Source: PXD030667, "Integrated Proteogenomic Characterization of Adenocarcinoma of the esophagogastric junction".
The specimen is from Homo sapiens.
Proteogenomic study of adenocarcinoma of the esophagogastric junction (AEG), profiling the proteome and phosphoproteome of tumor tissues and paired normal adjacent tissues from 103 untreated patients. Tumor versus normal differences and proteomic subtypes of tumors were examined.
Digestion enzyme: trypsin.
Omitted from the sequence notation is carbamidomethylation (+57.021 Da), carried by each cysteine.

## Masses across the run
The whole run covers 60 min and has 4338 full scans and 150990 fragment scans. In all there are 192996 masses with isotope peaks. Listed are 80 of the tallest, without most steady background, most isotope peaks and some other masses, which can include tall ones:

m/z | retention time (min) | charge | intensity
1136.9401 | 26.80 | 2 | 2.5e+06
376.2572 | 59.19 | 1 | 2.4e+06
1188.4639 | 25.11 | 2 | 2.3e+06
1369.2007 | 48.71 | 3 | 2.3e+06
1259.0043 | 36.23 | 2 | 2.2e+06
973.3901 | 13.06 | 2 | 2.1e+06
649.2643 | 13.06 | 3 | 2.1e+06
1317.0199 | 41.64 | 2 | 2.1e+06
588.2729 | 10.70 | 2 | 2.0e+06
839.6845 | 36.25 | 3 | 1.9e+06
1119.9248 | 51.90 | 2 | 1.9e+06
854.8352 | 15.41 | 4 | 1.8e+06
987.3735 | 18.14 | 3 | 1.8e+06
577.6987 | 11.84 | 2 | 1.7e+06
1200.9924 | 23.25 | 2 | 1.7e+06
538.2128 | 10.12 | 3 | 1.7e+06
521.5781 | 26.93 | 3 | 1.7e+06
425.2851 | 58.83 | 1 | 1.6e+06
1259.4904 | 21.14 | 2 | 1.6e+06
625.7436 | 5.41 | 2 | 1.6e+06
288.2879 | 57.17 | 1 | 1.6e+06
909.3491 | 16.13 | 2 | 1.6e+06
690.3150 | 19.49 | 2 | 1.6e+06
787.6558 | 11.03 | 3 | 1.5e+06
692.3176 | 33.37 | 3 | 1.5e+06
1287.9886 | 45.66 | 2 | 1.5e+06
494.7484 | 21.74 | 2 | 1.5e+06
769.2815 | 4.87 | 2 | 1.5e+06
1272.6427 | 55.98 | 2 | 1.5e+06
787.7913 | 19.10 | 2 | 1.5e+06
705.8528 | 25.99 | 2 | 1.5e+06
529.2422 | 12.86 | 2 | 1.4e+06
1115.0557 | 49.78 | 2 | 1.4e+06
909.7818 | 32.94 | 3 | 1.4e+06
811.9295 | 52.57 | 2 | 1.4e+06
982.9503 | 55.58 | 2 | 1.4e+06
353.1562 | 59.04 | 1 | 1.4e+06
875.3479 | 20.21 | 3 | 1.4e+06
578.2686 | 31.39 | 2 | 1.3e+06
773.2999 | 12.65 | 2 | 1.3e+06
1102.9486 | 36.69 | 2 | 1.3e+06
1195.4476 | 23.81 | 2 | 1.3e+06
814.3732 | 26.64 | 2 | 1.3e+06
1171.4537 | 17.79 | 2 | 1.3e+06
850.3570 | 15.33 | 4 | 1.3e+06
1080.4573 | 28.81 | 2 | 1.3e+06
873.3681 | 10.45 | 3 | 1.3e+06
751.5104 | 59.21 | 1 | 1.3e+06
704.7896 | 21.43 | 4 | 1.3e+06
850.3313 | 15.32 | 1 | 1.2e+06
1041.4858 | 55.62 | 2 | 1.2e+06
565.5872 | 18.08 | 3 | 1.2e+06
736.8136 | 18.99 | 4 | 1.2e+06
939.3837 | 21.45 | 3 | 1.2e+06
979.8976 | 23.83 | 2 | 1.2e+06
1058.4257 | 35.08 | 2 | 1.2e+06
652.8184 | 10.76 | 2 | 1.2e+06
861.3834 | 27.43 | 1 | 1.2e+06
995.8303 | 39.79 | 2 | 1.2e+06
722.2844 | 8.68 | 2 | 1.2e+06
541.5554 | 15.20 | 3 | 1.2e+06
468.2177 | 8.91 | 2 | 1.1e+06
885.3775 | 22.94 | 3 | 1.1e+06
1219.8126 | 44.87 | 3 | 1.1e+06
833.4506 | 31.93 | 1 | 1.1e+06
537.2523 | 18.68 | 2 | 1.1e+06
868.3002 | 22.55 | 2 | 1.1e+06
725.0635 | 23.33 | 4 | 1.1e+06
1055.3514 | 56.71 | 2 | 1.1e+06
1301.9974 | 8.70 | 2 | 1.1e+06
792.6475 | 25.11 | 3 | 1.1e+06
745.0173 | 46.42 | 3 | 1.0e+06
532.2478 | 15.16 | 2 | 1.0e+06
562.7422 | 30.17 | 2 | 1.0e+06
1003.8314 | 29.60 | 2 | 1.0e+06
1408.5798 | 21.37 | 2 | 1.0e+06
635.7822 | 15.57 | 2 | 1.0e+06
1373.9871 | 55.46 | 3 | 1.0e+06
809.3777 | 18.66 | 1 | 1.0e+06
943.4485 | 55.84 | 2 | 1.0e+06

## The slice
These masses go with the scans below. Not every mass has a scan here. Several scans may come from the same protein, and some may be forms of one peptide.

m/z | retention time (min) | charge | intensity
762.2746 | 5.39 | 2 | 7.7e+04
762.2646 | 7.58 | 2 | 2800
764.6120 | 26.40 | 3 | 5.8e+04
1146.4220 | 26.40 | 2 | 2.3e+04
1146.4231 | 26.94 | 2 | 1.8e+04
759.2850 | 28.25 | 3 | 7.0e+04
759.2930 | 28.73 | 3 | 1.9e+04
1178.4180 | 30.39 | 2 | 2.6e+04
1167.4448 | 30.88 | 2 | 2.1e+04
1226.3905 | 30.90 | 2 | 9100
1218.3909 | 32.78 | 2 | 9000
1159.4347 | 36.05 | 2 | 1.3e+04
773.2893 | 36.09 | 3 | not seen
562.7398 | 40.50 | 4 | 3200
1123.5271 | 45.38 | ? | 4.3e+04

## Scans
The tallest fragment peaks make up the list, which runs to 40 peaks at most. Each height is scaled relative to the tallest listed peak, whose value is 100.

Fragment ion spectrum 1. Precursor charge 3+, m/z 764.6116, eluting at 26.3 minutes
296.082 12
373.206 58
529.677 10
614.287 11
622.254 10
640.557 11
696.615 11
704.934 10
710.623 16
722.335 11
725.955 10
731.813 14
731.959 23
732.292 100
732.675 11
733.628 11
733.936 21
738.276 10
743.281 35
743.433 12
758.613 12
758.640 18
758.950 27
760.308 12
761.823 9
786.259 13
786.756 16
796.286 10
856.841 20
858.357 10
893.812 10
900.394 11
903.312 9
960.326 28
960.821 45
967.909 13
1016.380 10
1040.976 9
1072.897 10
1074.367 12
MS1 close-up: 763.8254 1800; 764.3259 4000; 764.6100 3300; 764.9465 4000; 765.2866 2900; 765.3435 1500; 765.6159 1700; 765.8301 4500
Match: M[Oxidation]DDDSYSHHS[Phospho]GLEYADPEK (0.75); alternatively M[Oxidation]DDDSY[Phospho]SHHSGLEYADPEK (0.05)
The site of the modification is ambiguous.
From: Caveolin-2 (CAV2, P51636), if the peptide is right
What each peak is, assuming the first: y3 373.206 | y6 722.335 | y12^2+ 731.813 | y14^2+ 856.841 | y18^2+ 1072.897 | b16^2+ 960.326 | y11-H3PO4^2+ 614.287 | b8-CH4SO 903.312 | b15-H2O^2+ 893.812 | p-H3PO4^3+ 731.959 | p-CH4SO^3+ 743.281 | p-H2O^3+ 758.613 | p-NH3^3+ 758.950 | b16^2+ isotope 960.821

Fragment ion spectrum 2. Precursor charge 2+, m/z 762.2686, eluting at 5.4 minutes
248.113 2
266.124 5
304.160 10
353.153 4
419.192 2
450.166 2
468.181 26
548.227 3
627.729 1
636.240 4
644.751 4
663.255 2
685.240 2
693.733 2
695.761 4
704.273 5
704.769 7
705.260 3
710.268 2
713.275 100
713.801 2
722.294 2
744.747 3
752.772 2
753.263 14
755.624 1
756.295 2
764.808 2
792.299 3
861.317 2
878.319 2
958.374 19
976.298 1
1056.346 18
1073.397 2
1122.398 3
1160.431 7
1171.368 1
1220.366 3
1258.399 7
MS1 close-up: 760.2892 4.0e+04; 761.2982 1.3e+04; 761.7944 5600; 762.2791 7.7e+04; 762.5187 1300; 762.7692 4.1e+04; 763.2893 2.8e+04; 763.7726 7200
Match: HQSDPS[Phospho]EDEDER (0.99)
From: Serine/threonine-protein kinase Sgk3 (SGK3, Q96BR1)
What each peak is: y2 304.160 | y4 548.227 | y5 663.255 | y6 792.299 | y8 1056.346 | y9 1171.368 | y10 1258.399 | y11^2+ 693.733 | b2 266.124 | b3 353.153 | b4 468.181 | b8 976.298 | b10 1220.366 | y7-H3PO4 861.317 | y8-H3PO4 958.374 | y9-H3PO4 1073.397 | y10-H3PO4 1160.431 | y11-H3PO4^2+ 644.751 | b2-H2O 248.113 | b4-H2O 450.166 | b8-H3PO4 878.319 | b10-H3PO4 1122.398 | p-H3PO4^2+ 713.275 | p-H2O^2+ 753.263

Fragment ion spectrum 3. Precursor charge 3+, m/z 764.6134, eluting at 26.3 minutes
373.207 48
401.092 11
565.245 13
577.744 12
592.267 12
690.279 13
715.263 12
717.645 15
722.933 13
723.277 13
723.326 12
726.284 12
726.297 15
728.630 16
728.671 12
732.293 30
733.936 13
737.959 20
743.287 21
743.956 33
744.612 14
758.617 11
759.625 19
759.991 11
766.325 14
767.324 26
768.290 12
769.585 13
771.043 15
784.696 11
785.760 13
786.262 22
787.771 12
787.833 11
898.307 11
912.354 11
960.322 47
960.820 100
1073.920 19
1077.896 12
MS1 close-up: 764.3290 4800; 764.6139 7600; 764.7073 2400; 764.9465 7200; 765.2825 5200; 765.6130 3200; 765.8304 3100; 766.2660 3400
Match: M[Oxidation]DDDSYSHHS[Phospho]GLEYADPEK (0.25); alternatively M[Oxidation]DDDSY[Phospho]SHHSGLEYADPEK (0.15); alternatively M[Oxidation]DDDSYSHHSGLEY[Phospho]ADPEK (0.10); alternatively M[Oxidation]DDDSYS[Phospho]HHSGLEYADPEK (0.05)
The site of the modification is ambiguous.
From: Caveolin-2 (CAV2, P51636), if the peptide is right
What each peak is, assuming the first: y3 373.207 | b13^2+ 785.760 | b16^2+ 960.322 | y12-NH3^2+ 723.277 | y13-H2O^2+ 766.325 | p-CH4SO^3+ 743.287 | p-H2O^3+ 758.617 | b13^2+ isotope 786.262 | b16^2+ isotope 960.820

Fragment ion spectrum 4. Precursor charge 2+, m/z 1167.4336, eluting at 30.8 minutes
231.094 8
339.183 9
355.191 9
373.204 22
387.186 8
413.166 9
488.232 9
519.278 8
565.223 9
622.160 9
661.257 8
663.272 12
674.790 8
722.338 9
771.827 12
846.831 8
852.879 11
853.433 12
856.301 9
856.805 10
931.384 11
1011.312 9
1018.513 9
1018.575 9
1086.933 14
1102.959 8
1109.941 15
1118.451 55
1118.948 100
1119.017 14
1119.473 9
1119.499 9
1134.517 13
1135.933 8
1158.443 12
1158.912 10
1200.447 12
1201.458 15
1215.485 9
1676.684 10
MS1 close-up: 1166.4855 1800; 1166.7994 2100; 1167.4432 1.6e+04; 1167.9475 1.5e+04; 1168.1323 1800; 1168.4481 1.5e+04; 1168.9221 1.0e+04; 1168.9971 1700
Match: [Acetyl]-M[Oxidation]DDDSYSHHS[Phospho]GLEYADPEK (0.70); alternatively [Acetyl]-M[Oxidation]DDDSYS[Phospho]HHSGLEYADPEK (0.10); alternatively [Acetyl]-M[Oxidation]DDDSY[Phospho]SHHSGLEYADPEK (0.05)
The site of the modification is ambiguous.
From: Caveolin-2 (CAV2, P51636)
What each peak is, assuming the first: y3 373.204 | y4 488.232 | y6 722.338 | y11^2+ 663.272 | b5 622.160 | y3-H2O 355.191 | p-H3PO4^2+ 1118.451 | p-H2O^2+ 1158.443 | p-NH3^2+ 1158.912 | internal-ADPE 413.166 | p-H3PO4^2+ isotope 1118.948

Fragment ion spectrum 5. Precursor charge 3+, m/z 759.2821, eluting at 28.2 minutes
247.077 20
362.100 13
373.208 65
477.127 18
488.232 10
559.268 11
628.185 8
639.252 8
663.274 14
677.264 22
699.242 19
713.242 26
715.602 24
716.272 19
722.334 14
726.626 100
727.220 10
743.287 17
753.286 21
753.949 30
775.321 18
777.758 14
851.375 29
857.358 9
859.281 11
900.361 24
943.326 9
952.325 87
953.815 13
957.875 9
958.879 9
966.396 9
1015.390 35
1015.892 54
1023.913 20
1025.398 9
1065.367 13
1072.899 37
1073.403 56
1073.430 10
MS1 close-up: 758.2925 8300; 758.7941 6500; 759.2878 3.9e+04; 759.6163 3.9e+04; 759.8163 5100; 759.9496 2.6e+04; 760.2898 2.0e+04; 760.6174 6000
Match: MDDDSYSHHS[Phospho]GLEYADPEK (0.90); alternatively MDDDSYS[Phospho]HHSGLEYADPEK (0.10)
The site of the modification is ambiguous.
From: Caveolin-2 (CAV2, P51636)
What each peak is, assuming the first: y3 373.208 | y4 488.232 | y5 559.268 | y6 722.334 | y7 851.375 | y11^2+ 663.274 | y13^2+ 775.321 | y15^2+ 900.361 | y16^2+ 957.875 | y17^2+ 1015.390 | y17^3+ 677.264 | y18^2+ 1072.899 | y18^3+ 715.602 | b2 247.077 | b3 362.100 | b4 477.127 | b6 727.220 | b10^2+ 628.185 | b12^2+ 713.242 | b13^2+ 777.758 | b14^2+ 859.281 | b16^2+ 952.325 | b18^2+ 1065.367 | y17-H3PO4^2+ 966.396 | y18-H3PO4^2+ 1023.913 | b16-H2O^2+ 943.326 | p-H3PO4^3+ 726.626 | p-H2O^3+ 753.286 | y17^2+ isotope 1015.892 | y18^2+ isotope 1073.403

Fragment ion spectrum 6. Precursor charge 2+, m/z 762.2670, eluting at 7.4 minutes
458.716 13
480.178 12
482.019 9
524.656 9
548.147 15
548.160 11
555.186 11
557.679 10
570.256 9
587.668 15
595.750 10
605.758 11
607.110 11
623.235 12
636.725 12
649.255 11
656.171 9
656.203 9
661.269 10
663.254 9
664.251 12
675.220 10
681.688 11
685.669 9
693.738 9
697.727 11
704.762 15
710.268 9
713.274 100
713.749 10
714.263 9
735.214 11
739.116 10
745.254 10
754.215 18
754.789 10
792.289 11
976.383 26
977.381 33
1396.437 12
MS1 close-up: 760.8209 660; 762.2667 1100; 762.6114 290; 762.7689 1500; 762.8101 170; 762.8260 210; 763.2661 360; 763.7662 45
The same precursor as scan 2, but 2 min later. A modification may sit on another residue here, which would move the fragments between the two sites. Recurring here: scan 2's y5, y6 and y11^2+.
Match: HQS[Phospho]DPSEDEDER (0.90)
From: Serine/threonine-protein kinase Sgk3 (SGK3, Q96BR1)
What each peak is: y5 663.254 | y6 792.289 | y8 976.383 | y11^2+ 693.738 | b4 548.147 | b11^2+ 675.220 | y8-NH3^2+ 480.178 | p-H3PO4^2+ 713.274

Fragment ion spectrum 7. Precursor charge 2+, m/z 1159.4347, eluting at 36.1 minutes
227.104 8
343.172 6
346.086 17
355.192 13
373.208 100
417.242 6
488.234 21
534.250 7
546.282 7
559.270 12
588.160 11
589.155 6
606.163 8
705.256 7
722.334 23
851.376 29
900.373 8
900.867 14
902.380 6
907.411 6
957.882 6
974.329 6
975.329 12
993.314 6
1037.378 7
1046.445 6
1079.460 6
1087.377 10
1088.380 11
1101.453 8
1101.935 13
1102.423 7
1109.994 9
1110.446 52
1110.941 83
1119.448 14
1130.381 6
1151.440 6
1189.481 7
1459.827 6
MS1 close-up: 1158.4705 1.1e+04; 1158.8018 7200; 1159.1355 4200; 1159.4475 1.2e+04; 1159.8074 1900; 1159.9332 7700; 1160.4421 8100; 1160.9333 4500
Against scan 5, this peptide measures about 42.03 Da heavier. Recurring here: that scan's y3, y4, y5, y6, y7, y15^2+ and y16^2+.
Match: [Acetyl]-MDDDSYSHHS[Phospho]GLEYADPEK (0.98)
From: Caveolin-2 (CAV2, P51636)
What each peak is: y3 373.208 | y4 488.234 | y5 559.270 | y6 722.334 | y7 851.376 | y15^2+ 900.373 | y16^2+ 957.882 | b5 606.163 | b8 993.314 | b9 1130.381 | y3-H2O 355.192 | b5-H2O 588.160 | b18-H3PO4^2+ 1037.378 | p-H3PO4^2+ 1110.446 | internal-PE 227.104 | internal-DDD 346.086 | y15^2+ isotope 900.867 | p-H3PO4^2+ isotope 1110.941

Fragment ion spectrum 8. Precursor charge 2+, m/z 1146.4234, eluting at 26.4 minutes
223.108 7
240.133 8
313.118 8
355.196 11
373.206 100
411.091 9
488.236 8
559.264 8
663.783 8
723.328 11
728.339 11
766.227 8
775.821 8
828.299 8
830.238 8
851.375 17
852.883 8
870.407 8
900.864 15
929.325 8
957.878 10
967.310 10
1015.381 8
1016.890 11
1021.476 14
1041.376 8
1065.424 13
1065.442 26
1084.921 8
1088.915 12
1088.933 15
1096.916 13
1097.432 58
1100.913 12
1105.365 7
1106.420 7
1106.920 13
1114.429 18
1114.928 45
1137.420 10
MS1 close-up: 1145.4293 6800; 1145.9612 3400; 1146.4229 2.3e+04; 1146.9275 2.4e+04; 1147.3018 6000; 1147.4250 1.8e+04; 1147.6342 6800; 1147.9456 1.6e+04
Relative to scan 5, this peptide measures about 16.01 Da heavier. The peaks in common include that scan's y3, y4, y5, y7, y16^2+ and y17^2+.
Match: M[Oxidation]DDDSYSHHS[Phospho]GLEYADPEK (0.85); alternatively M[Oxidation]DDDSYS[Phospho]HHSGLEYADPEK (0.05)
The site of the modification is ambiguous.
From: Caveolin-2 (CAV2, P51636)
What each peak is, assuming the first: y3 373.206 | y4 488.236 | y5 559.264 | y7 851.375 | y9 1021.476 | y16^2+ 957.878 | y17^2+ 1015.381 | b7 830.238 | b8 967.310 | y3-H2O 355.196 | p-H3PO4^2+ 1097.432 | p-H2O^2+ 1137.420

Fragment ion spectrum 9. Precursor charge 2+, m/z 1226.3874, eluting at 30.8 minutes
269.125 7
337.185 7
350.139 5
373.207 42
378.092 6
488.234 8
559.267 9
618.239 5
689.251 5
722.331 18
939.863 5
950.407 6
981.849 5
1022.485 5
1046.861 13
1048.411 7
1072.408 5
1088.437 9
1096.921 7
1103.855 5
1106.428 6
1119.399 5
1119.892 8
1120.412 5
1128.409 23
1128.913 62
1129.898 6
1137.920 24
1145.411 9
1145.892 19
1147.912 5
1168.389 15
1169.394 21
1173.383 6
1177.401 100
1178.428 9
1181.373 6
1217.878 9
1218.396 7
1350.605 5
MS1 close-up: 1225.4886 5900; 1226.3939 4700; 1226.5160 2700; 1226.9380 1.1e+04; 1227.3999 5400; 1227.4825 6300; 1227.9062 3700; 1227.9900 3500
Match: M[Oxidation]DDDS[Phospho]YS[Phospho]HHS[Phospho]GLEYADPEK (0.40); alternatively M[Oxidation]DDDSY[Phospho]S[Phospho]HHS[Phospho]GLEYADPEK (0.20); alternatively M[Oxidation]DDDS[Phospho]Y[Phospho]SHHS[Phospho]GLEYADPEK (0.15); alternatively M[Oxidation]DDDS[Phospho]Y[Phospho]S[Phospho]HHSGLEYADPEK (0.05)
The site of the modification is ambiguous.
From: Caveolin-2 (CAV2, P51636), if the peptide is right
What each peak is, assuming the first: y3 373.207 | y4 488.234 | y5 559.267 | y6 722.331 | b3 378.092 | p-H3PO4^2+ 1177.401 | p-NH3^2+ 1217.878

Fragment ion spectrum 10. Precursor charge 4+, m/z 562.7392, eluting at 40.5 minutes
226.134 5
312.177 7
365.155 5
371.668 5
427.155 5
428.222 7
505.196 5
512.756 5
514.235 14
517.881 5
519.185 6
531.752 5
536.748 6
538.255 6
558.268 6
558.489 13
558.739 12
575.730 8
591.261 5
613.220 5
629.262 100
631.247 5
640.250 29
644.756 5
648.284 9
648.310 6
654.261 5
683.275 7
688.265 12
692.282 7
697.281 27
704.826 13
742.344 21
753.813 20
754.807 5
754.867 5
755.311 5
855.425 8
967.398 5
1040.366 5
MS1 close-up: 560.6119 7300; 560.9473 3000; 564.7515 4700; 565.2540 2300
Match: SKS[Phospho]LCHDEIENLLDSDHR (0.60); alternatively S[Phospho]KSLCHDEIENLLDSDHR (0.40)
The site of the modification is ambiguous.
From: M-phase inducer phosphatase 2 (CDC25B, P30305)
What each peak is, assuming the first: y2 312.177 | y4 514.235 | y5 629.262 | y6 742.344 | y7 855.425 | y7^2+ 428.222 | b8^2+ 519.185 | b9^2+ 575.730 | b10^2+ 640.250 | b11^2+ 697.281 | b12^2+ 753.813 | b5-H3PO4 558.268 | b10-H3PO4^2+ 591.261 | b10-H2O^2+ 631.247 | b11-H3PO4^2+ 648.284 | b11-H2O^2+ 688.265 | b12-H3PO4^2+ 704.826 | p-H3PO4^4+ 538.255 | p-NH3^4+ 558.489 | p-NH3^4+ isotope 558.739

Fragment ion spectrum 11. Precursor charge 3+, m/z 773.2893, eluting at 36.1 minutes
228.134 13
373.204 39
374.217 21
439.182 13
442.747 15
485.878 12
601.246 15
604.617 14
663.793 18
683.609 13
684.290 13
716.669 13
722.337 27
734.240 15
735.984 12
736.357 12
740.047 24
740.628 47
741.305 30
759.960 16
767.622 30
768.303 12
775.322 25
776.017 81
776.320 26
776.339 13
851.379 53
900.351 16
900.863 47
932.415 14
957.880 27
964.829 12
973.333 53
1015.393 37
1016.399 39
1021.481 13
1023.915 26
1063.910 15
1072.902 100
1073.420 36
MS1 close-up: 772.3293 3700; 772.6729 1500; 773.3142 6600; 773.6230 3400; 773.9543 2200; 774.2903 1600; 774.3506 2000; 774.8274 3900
Same neutral mass as scan 7, in a different charge state and at about the same time. Shared peaks include that scan's y3, y6, y7 and y16^2+.
Match: [Acetyl]-MDDDSYSHHS[Phospho]GLEYADPEK (0.60); alternatively [Acetyl]-MDDDSYS[Phospho]HHSGLEYADPEK (0.25); alternatively [Acetyl]-MDDDSY[Phospho]SHHSGLEYADPEK (0.10)
The site of the modification is ambiguous.
From: Caveolin-2 (CAV2, P51636)
What each peak is, assuming the first: y3 373.204 | y6 722.337 | y7 851.379 | y9 1021.481 | y13^2+ 775.322 | y15^2+ 900.351 | y16^2+ 957.880 | y17^2+ 1015.393 | y18^2+ 1072.902 | b12^2+ 734.240 | b16^2+ 973.333 | y18-H3PO4^2+ 1023.915 | y18-H2O^2+ 1063.910 | p-H3PO4^3+ 740.628 | p-NH3^3+ 767.622

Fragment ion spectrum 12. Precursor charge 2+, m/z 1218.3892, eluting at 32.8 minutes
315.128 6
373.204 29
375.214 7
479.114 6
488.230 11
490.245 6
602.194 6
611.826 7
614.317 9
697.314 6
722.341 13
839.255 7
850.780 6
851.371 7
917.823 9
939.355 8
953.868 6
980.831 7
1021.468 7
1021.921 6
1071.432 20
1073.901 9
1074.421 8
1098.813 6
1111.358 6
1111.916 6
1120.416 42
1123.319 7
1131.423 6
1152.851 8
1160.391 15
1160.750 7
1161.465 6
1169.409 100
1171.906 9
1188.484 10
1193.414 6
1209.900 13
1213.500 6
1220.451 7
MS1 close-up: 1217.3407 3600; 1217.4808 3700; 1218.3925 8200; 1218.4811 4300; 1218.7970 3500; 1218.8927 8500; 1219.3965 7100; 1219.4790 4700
Match: MDDDS[Phospho]YS[Phospho]HHS[Phospho]GLEYADPEK (0.40); alternatively MDDDSY[Phospho]S[Phospho]HHS[Phospho]GLEYADPEK (0.15); alternatively MDDDS[Phospho]Y[Phospho]SHHS[Phospho]GLEYADPEK (0.15)
The site of the modification is ambiguous.
From: Caveolin-2 (CAV2, P51636), if the peptide is right
What each peak is, assuming the first: y3 373.204 | y4 488.230 | y6 722.341 | y7 851.371 | y9 1021.468 | y10 1188.484 | y18^2+ 1152.851 | p-H3PO4^2+ 1169.409 | p-NH3^2+ 1209.900

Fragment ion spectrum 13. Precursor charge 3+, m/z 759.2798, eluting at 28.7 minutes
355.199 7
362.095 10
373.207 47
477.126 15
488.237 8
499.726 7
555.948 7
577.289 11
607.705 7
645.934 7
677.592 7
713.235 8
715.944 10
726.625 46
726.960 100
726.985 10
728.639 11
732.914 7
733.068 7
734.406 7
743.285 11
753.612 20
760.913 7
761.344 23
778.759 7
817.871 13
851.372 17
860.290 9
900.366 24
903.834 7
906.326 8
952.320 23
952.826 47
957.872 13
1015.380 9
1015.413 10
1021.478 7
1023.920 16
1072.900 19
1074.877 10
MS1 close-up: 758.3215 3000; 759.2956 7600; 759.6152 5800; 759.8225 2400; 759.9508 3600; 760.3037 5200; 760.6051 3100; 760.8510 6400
Match: MDDDSYSHHS[Phospho]GLEYADPEK (0.45); alternatively MDDDSYS[Phospho]HHSGLEYADPEK (0.25); alternatively MDDDSY[Phospho]SHHSGLEYADPEK (0.20); alternatively MDDDS[Phospho]YSHHSGLEYADPEK (0.05)
The site of the modification is ambiguous.
From: Caveolin-2 (CAV2, P51636)
What each peak is, assuming the first: y3 373.207 | y4 488.237 | y7 851.372 | y9 1021.478 | y15^2+ 900.366 | y16^2+ 957.872 | y17^2+ 1015.380 | y18^2+ 1072.900 | b3 362.095 | b4 477.126 | b12^2+ 713.235 | b16^2+ 952.320 | y3-H2O 355.199 | y18-H3PO4^2+ 1023.920 | b11-H3PO4^2+ 607.705 | p-H3PO4^3+ 726.625 | p-NH3^3+ 753.612 | p-H3PO4^3+ isotope 726.960 | b16^2+ isotope 952.826

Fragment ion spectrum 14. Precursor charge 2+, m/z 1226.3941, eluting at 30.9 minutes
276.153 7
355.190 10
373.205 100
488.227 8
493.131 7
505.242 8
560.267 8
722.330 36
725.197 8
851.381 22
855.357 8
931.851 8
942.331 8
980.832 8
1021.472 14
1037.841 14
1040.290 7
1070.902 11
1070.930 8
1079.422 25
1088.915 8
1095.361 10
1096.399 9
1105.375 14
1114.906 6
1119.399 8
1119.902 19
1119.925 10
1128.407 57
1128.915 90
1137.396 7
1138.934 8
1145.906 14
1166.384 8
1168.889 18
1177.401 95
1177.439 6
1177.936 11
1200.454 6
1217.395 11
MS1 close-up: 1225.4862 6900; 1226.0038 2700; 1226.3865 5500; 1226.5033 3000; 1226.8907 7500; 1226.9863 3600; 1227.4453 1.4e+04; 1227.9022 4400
Relative to scan 8, this peptide measures about 159.94 Da heavier. Recurring here: scan 8's y3, y4, y7 and y9. Shifted by that mass, divided by the ion's charge: scan 8's y16^2+ to 1037.841, y17^2+ to 1095.361.
Match: M[Oxidation]DDDS[Phospho]YS[Phospho]HHS[Phospho]GLEYADPEK (0.65); alternatively M[Oxidation]DDDSY[Phospho]S[Phospho]HHS[Phospho]GLEYADPEK (0.15); alternatively M[Oxidation]DDDS[Phospho]Y[Phospho]SHHS[Phospho]GLEYADPEK (0.15); alternatively M[Oxidation]DDDS[Phospho]Y[Phospho]S[Phospho]HHSGLEYADPEK (0.05)
The site of the modification is ambiguous.
From: Caveolin-2 (CAV2, P51636)
What each peak is, assuming the first: y2 276.153 | y3 373.205 | y4 488.227 | y6 722.330 | y7 851.381 | y9 1021.472 | y16^2+ 1037.841 | y17^2+ 1095.361 | b4 493.131 | b16^2+ 1040.290 | y3-H2O 355.190 | b6-H3PO4 725.197 | p-H3PO4^2+ 1177.401 | p-H2O^2+ 1217.395

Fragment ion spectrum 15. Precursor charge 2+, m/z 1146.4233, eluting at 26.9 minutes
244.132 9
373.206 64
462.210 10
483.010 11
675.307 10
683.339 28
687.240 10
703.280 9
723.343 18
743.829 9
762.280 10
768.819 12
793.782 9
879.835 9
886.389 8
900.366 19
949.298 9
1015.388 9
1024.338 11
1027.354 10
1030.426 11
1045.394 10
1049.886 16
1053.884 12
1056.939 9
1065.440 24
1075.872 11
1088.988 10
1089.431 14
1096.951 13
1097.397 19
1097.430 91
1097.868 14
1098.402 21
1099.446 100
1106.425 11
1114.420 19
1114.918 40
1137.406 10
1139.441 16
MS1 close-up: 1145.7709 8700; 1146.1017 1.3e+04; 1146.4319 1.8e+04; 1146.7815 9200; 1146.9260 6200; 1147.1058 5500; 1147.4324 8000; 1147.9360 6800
Match: M[Oxidation]DDDSYSHHS[Phospho]GLEYADPEK (0.20); alternatively M[Oxidation]DDDSYS[Phospho]HHSGLEYADPEK (0.15); alternatively M[Oxidation]DDDSYSHHSGLEY[Phospho]ADPEK (0.10)
The site of the modification is ambiguous.
From: Caveolin-2 (CAV2, P51636), if the peptide is right
What each peak is, assuming the first: y3 373.206 | y15^2+ 900.366 | y17^2+ 1015.388 | b8-H2O 949.298 | p-H3PO4^2+ 1097.430 | p-CH4SO^2+ 1114.420 | p-H2O^2+ 1137.406 | p-CH4SO^2+ isotope 1114.918

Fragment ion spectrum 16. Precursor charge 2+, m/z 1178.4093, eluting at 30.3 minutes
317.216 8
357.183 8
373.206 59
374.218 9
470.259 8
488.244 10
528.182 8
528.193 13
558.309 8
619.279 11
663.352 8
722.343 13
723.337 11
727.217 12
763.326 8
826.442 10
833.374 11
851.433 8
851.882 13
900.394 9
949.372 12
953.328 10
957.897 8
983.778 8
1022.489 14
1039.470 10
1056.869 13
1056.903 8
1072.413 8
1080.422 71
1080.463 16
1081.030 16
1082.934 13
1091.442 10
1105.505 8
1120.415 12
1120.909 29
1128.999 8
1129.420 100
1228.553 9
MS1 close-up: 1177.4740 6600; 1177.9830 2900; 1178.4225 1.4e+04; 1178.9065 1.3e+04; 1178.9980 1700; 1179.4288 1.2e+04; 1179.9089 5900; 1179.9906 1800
Match: MDDDSYS[Phospho]HHS[Phospho]GLEYADPEK (0.30); alternatively MDDDS[Phospho]YSHHS[Phospho]GLEYADPEK (0.15); alternatively MDDDSY[Phospho]SHHS[Phospho]GLEYADPEK (0.05)
The site of the modification is ambiguous.
From: Caveolin-2 (CAV2, P51636), if the peptide is right
What each peak is, assuming the first: y3 373.206 | y4 488.244 | y6 722.343 | b6 727.217 | y7-H2O 833.374 | p-H3PO4^2+ 1129.420

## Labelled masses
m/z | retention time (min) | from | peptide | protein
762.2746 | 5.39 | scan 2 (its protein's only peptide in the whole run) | HQSDPS[Phospho]EDEDER | SGK3 (rests on one peptide)
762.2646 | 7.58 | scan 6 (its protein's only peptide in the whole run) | HQS[Phospho]DPSEDEDER | SGK3 (rests on one peptide)
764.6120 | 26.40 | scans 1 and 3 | M[Oxidation]DDDSYSHHS[Phospho]GLEYADPEK (uncertain) | CAV2, if the peptide is right
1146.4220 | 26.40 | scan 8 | M[Oxidation]DDDSYSHHS[Phospho]GLEYADPEK (site uncertain) | CAV2
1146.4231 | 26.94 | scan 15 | M[Oxidation]DDDSYSHHS[Phospho]GLEYADPEK (only a guess) | CAV2, if the peptide is right
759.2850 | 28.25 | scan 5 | MDDDSYSHHS[Phospho]GLEYADPEK (site uncertain) | CAV2
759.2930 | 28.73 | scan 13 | MDDDSYSHHS[Phospho]GLEYADPEK (site uncertain) | CAV2
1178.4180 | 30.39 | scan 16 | MDDDSYS[Phospho]HHS[Phospho]GLEYADPEK (only a guess) | CAV2, if the peptide is right
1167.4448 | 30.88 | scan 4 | [Acetyl]-M[Oxidation]DDDSYSHHS[Phospho]GLEYADPEK (site uncertain) | CAV2
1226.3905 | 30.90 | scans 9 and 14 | M[Oxidation]DDDS[Phospho]YS[Phospho]HHS[Phospho]GLEYADPEK (site uncertain) | CAV2
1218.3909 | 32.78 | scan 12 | MDDDS[Phospho]YS[Phospho]HHS[Phospho]GLEYADPEK (only a guess) | CAV2, if the peptide is right
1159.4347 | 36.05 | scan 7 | [Acetyl]-MDDDSYSHHS[Phospho]GLEYADPEK | CAV2
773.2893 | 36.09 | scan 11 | [Acetyl]-MDDDSYSHHS[Phospho]GLEYADPEK (site uncertain) | CAV2
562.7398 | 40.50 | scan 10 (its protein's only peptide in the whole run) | SKS[Phospho]LCHDEIENLLDSDHR (site uncertain) | CDC25B (rests on one peptide)
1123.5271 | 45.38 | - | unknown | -